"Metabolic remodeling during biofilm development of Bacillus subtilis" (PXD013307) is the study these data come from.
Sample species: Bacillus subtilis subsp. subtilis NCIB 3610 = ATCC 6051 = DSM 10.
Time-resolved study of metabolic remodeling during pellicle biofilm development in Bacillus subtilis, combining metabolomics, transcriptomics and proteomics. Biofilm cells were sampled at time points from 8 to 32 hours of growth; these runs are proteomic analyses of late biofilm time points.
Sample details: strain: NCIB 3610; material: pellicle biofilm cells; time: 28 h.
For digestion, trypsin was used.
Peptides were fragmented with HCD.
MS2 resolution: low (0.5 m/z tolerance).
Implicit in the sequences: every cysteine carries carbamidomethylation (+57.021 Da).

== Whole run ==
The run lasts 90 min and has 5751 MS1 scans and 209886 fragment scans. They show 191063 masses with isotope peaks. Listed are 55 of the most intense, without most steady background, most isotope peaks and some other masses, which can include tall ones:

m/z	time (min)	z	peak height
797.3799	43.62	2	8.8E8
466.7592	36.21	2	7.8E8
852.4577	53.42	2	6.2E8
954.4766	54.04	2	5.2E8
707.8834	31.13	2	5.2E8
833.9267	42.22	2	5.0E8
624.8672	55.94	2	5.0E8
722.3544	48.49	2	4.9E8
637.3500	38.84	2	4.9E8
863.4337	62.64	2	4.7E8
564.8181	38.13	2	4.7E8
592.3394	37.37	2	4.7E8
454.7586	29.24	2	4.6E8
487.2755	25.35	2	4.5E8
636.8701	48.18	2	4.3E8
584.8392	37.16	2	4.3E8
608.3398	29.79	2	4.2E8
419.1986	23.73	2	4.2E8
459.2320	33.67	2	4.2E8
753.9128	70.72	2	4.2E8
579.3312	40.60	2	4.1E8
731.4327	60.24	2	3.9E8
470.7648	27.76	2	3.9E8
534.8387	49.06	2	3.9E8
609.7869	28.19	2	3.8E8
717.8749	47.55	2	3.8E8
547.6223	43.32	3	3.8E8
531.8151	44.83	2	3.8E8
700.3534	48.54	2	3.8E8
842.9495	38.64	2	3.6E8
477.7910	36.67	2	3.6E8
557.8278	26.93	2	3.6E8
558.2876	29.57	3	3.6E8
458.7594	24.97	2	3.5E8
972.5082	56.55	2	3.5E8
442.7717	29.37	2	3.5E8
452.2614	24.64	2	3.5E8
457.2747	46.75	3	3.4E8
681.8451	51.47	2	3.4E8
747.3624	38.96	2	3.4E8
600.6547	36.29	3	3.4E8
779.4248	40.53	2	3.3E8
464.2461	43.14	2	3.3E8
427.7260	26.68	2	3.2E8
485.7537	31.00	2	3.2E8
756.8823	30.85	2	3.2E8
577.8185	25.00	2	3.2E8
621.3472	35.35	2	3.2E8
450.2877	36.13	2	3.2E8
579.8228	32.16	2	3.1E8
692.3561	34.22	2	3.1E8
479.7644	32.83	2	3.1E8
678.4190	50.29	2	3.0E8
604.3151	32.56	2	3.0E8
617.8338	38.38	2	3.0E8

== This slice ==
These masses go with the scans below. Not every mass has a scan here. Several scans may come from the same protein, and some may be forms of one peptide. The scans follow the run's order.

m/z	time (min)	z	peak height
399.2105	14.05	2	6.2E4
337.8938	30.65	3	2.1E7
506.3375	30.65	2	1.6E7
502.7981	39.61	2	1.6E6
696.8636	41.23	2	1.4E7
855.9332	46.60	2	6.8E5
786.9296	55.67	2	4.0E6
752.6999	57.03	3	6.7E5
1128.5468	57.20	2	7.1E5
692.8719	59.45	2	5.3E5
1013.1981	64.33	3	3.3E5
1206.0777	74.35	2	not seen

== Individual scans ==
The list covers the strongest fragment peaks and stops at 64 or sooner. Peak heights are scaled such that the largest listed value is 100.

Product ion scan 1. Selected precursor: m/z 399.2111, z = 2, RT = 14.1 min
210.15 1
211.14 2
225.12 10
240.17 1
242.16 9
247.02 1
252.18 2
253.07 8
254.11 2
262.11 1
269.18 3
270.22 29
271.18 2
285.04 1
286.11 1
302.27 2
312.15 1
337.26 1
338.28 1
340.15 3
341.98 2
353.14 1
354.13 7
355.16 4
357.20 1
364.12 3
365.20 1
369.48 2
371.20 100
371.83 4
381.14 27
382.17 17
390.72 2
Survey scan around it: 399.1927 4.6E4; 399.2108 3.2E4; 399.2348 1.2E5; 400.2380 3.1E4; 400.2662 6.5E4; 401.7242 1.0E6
Labelled peaks: no assignments
Sequences that fit: unassigned

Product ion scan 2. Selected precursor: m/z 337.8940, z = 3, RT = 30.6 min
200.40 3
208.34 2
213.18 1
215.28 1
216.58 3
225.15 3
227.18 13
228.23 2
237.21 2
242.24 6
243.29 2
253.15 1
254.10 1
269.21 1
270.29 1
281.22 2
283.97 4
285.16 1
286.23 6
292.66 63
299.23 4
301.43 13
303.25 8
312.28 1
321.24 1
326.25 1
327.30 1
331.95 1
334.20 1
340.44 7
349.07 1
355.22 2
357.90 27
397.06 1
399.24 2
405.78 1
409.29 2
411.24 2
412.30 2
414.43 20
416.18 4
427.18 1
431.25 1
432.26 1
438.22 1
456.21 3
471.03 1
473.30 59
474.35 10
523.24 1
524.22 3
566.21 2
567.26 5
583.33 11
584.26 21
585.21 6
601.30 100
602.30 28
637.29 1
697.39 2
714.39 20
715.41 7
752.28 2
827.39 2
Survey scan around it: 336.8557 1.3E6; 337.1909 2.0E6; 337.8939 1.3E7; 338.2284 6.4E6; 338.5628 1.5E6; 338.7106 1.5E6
Labelled peaks:
| m/z | ion |
|---|---|
| 303.25 | y_2 |
| 416.18 | y_3 |
| 473.30 | y_4 |
| 237.21 | y_4^2 |
| 601.30 | y_5 |
| 301.43 | y_5^2 |
| 714.39 | y_6 |
| 357.90 | y_6^2 |
| 414.43 | y_7^2 |
| 411.24 | b_4 |
| 286.23 | y_2-NH3 |
| 456.21 | y_4-NH3 |
| 584.26 | y_5-NH3 |
| 697.39 | y_6-NH3 |
| 292.66 | y_5-NH3^2 or y_5-H2O^2 |
| 474.35 | y_4 iso1 |
| 585.21 | y_5-NH3 iso1 |
| 602.30 | y_5 iso1 |
| 715.41 | y_6 iso1 |
Sequences that fit:
* AILIQGIKR, near certain, 99%

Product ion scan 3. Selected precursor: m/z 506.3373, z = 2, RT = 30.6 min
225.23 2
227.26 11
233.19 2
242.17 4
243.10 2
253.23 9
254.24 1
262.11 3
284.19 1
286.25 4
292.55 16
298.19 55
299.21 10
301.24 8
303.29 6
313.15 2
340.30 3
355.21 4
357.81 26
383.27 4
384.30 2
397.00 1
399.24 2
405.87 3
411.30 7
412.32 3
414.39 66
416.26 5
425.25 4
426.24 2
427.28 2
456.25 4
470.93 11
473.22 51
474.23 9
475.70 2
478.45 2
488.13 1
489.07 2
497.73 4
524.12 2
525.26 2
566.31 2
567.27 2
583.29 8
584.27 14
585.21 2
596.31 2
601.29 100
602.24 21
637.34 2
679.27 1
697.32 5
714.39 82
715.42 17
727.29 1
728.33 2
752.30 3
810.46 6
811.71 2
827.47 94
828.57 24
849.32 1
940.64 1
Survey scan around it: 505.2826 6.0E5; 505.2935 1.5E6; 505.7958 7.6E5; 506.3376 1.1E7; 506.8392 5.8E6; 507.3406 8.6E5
The same neutral mass as scan 2, in a different charge state and at about the same time. Shared peaks include scan 2's y_2, y_3, y_4, y_5, y_5^2, y_6, y_6^2 and y_7^2.
Labelled peaks:
| m/z | ion |
|---|---|
| 303.29 | y_2 |
| 416.26 | y_3 |
| 473.22 | y_4 |
| 601.29 | y_5 |
| 301.24 | y_5^2 |
| 714.39 | y_6 |
| 357.81 | y_6^2 |
| 827.47 | y_7 |
| 414.39 | y_7^2 |
| 470.93 | y_8^2 |
| 298.19 | b_3 |
| 411.30 | b_4 |
| 456.25 | y_4-NH3 |
| 583.29 | y_5-H2O |
| 584.27 | y_5-NH3 |
| 697.32 | y_6-NH3 |
| 810.46 | y_7-NH3 |
| 383.27 | a_4 |
| 474.23 | y_4 iso1 |
| 585.21 | y_5-NH3 iso1 |
| 602.24 | y_5 iso1 |
| 715.42 | y_6 iso1 |
| 828.57 | y_7 iso1 |
Sequences that fit:
* AILIQGIKR, near certain, 99%

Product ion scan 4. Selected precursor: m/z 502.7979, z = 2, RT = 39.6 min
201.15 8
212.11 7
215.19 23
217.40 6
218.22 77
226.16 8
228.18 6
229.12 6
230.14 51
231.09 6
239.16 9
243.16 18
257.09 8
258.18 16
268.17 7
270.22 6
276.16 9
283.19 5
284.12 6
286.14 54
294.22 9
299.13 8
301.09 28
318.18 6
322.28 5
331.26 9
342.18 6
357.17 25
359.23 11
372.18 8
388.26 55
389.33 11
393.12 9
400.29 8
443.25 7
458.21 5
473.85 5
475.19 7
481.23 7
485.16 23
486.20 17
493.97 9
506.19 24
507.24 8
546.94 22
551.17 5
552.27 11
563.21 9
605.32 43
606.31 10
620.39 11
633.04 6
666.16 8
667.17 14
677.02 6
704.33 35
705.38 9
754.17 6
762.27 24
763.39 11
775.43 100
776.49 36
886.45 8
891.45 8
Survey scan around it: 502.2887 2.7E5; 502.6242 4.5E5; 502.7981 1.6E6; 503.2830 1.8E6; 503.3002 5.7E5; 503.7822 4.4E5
Labelled peaks:
| m/z | ion |
|---|---|
| 359.23 | y_3 |
| 506.19 | y_4 |
| 605.32 | y_5 |
| 704.33 | y_6 |
| 775.43 | y_7 |
| 388.26 | y_7^2 |
| 230.14 | b_2 |
| 301.09 | b_3 |
| 400.29 | b_4 |
| 270.22 | y_2-H2O |
| 342.18 | y_3-NH3 |
| 886.45 | y_8-NH3 |
| 212.11 | b_2-H2O |
| 283.19 | b_3-H2O |
| 284.12 | b_3-NH3 |
| 481.23 | b_5-H2O |
| 372.18 | a_4 |
| 493.97 | precursor-H2O^2 |
| 507.24 | y_4 iso1 |
| 606.31 | y_5 iso1 |
| 705.38 | y_6 iso1 |
| 776.49 | y_7 iso1 |
Sequences that fit:
* TQAVVFAIR, near certain, 99%

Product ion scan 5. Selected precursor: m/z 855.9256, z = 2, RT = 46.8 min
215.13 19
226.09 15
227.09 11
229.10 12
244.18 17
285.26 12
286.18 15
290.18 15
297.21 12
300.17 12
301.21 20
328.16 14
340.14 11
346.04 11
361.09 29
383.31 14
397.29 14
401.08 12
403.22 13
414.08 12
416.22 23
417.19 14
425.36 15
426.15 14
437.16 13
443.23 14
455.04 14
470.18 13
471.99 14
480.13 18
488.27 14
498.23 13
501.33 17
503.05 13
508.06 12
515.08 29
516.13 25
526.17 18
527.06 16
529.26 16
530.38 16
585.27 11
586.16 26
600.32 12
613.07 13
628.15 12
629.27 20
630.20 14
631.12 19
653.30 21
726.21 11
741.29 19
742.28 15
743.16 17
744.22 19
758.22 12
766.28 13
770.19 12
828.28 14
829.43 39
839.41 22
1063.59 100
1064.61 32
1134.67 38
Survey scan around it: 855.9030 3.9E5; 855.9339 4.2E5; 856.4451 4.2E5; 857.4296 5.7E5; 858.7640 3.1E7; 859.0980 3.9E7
Labelled peaks: no assignments
Sequences that fit: no reliable match

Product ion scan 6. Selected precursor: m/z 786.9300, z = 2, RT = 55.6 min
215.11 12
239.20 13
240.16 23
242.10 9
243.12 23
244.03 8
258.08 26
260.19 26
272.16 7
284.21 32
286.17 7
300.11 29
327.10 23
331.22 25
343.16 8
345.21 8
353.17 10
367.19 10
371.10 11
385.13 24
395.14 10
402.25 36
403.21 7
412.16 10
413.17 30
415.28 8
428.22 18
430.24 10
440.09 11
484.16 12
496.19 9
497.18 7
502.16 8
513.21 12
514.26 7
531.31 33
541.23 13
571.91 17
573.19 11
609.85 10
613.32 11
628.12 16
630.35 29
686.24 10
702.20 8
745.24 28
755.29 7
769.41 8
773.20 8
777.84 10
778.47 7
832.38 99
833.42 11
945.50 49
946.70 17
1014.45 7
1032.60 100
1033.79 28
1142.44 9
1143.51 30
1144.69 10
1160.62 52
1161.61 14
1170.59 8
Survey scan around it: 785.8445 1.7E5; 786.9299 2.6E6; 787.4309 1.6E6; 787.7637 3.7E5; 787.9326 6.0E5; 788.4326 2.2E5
Labelled peaks:
| m/z | ion |
|---|---|
| 260.19 | y_2 |
| 331.22 | y_3 |
| 402.25 | y_4 |
| 531.31 | y_5 |
| 630.35 | y_6 |
| 832.38 | y_8 |
| 945.50 | y_9 |
| 1032.60 | y_10 |
| 1160.62 | y_11 |
| 702.20 | y_13^2 |
| 284.21 | b_3 |
| 413.17 | b_4 |
| 541.23 | b_5 |
| 242.10 | y_2-H2O |
| 243.12 | y_2-NH3 |
| 613.32 | y_6-NH3 |
| 395.14 | b_4-H2O |
| 385.13 | a_4 or y_4-NH3 |
| 513.21 | a_5 or y_5-H2O |
| 777.84 | precursor-H2O^2 |
| 403.21 | y_4 iso1 |
| 833.42 | y_8 iso1 |
| 1033.79 | y_10 iso1 |
| 1161.61 | y_11 iso1 |
Sequences that fit:
* IGIEQSLSDVEAALK, near certain, 99%

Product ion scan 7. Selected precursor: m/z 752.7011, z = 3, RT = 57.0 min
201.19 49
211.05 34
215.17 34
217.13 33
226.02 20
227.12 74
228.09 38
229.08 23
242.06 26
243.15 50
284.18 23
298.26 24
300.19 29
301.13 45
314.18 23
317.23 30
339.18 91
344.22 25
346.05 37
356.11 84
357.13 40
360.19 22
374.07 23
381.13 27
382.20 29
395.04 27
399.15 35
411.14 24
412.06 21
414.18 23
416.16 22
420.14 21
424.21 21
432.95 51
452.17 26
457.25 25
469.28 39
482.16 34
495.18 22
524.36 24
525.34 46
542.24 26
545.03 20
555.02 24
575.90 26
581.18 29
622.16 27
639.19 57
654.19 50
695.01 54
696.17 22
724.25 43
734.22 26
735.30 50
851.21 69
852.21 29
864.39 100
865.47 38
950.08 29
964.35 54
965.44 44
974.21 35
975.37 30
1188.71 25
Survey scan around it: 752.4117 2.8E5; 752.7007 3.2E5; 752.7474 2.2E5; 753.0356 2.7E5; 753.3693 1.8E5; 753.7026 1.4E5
Labelled peaks:
| m/z | ion |
|---|---|
| 420.14 | y_3 |
| 284.18 | y_4^2 |
| 654.19 | y_5 |
| 864.39 | y_7 |
| 525.34 | y_9^2 |
| 217.13 | b_2 |
| 851.21 | b_7 |
| 242.06 | y_2-H2O |
| 346.05 | b_3-H2O |
| 852.21 | b_7 iso1 |
| 865.47 | y_7 iso1 |
Sequences that fit:
* DTFCITLNQNGQPISFCLK, near certain, 99%

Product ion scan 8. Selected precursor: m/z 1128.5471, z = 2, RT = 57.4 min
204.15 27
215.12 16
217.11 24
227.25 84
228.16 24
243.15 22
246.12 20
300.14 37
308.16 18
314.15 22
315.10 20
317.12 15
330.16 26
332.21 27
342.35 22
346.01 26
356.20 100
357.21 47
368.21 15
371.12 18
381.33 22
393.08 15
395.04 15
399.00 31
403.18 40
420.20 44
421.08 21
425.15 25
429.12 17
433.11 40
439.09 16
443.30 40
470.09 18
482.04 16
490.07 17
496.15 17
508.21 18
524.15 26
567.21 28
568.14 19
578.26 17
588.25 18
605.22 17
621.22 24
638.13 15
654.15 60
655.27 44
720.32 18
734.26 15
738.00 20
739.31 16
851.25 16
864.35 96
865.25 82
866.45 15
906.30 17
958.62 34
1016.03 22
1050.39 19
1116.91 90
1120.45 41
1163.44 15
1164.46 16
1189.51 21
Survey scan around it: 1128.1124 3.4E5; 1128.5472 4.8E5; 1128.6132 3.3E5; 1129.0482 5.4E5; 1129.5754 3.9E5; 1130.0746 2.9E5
Same neutral mass as scan 7, at another charge and at about the same time. Recurring here: scan 7's b_2, b_7, y_3, y_5 and y_7.
Labelled peaks:
| m/z | ion |
|---|---|
| 420.20 | y_3 |
| 567.21 | y_4 |
| 654.15 | y_5 |
| 864.35 | y_7 |
| 1163.44 | y_10 |
| 217.11 | b_2 |
| 524.15 | b_4 |
| 851.25 | b_7 |
| 243.15 | y_2-NH3 |
| 346.01 | b_3-H2O |
| 720.32 | b_6-H2O |
| 1189.51 | b_10-H2O |
| 496.15 | a_4 |
| 1120.45 | precursor-NH3^2 |
Sequences that fit:
* DTFCITLNQNGQPISFCLK, near certain, 99%

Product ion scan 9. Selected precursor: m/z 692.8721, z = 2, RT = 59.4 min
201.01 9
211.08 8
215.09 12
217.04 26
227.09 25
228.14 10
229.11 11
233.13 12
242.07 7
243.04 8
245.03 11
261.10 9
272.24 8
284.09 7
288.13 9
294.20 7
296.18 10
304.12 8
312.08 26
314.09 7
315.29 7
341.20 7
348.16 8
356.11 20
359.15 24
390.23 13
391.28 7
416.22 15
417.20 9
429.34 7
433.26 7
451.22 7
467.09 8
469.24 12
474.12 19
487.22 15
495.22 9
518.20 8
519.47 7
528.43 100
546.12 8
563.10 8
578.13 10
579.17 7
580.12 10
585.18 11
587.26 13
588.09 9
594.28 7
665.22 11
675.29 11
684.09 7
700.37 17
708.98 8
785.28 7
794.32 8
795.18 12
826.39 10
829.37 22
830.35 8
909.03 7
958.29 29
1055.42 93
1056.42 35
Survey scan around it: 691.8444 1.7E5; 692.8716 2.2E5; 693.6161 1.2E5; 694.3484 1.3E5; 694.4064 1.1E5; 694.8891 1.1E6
Labelled peaks:
| m/z | ion |
|---|---|
| 288.13 | y_2 |
| 359.15 | y_3 |
| 474.12 | y_4 |
| 587.26 | y_5 |
| 700.37 | y_6 |
| 829.37 | y_7 |
| 958.29 | y_8 |
| 1055.42 | y_9 |
| 528.43 | y_9^2 |
| 217.04 | b_2 |
| 341.20 | y_3-H2O |
| 312.08 | b_3-H2O |
| 830.35 | y_7 iso1 |
| 1056.42 | y_9 iso1 |
Sequences that fit:
* DTLPEELIDAIR, near certain, 99%

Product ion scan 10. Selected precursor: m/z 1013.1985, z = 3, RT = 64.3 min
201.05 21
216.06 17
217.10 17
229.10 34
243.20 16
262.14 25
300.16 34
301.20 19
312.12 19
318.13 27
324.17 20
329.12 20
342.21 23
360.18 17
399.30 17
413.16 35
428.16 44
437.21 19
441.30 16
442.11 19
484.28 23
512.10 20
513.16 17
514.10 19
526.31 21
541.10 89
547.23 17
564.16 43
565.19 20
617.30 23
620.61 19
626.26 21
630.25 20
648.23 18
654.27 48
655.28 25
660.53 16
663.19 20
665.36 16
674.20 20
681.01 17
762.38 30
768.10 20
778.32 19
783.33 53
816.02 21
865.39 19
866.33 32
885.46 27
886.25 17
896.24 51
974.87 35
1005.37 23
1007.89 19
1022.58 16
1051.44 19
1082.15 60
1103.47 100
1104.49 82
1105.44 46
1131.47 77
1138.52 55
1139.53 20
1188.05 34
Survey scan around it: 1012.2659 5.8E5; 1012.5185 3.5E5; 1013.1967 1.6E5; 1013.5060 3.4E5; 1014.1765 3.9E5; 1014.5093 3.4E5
Labelled peaks:
| m/z | ion |
|---|---|
| 564.16 | y_4 |
| 663.19 | y_5 |
| 762.38 | y_6 |
| 1103.47 | y_9 |
| 300.16 | b_3 |
| 413.16 | b_4 |
| 512.10 | b_5 |
| 617.30 | b_11^2 |
| 1082.15 | b_19^2 |
| 1138.52 | b_20^2 |
| 1188.05 | b_21^2 |
| 547.23 | y_4-NH3 |
| 885.46 | b_16-H2O^2 |
| 484.28 | a_5 |
| 865.39 | a_8 |
| 565.19 | y_4 iso1 |
| 1104.49 | y_9 iso1 |
Sequences that fit:
* LGELVDEHQPDIIINTFPMIVVPEYR, very likely, 90%

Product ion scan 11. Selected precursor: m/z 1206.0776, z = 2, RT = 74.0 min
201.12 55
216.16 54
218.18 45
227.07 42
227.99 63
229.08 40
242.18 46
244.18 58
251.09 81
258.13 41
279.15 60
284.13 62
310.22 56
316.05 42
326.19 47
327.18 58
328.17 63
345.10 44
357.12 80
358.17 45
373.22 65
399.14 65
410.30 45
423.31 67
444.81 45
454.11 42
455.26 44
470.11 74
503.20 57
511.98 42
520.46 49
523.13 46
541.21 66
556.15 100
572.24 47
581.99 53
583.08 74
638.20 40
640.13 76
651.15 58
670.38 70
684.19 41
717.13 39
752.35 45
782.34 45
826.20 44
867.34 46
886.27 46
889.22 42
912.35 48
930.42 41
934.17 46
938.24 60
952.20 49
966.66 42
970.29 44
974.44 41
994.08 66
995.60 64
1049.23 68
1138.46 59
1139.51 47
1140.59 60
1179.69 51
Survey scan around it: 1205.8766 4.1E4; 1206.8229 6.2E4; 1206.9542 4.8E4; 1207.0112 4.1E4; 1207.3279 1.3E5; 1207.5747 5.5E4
Labelled peaks: no assignments
Sequences that fit: not identified

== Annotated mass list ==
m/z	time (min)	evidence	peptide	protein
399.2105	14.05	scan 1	unknown	-
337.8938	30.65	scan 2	AILIQGIKR	ycgJ
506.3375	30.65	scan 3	AILIQGIKR	ycgJ
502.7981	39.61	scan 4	TQAVVFAIR	yxjL
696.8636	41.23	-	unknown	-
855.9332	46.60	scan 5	unknown	-
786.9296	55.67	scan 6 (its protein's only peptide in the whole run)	IGIEQSLSDVEAALK	ykuS (rests on one peptide)
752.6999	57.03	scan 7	DTFCITLNQNGQPISFCLK	ycgJ
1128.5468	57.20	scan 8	DTFCITLNQNGQPISFCLK	ycgJ
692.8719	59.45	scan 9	DTLPEELIDAIR	yxjL
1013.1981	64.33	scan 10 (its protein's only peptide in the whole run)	LGELVDEHQPDIIINTFPMIVVPEYR	ugtP (rests on one peptide)
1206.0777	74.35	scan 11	unknown	-

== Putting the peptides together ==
- Scans 2, 3, 7 and 8: 2 peptides of Uncharacterized methyltransferase YcgJ (ycgJ, O31474). These scans cover residues 226-253 of its 253 residues.
- Scans 4 and 9: 2 peptides of Uncharacterized transcriptional regulatory protein YxjL (yxjL, P55184). These scans cover residues 109-120 and 205-213 of its 218 residues.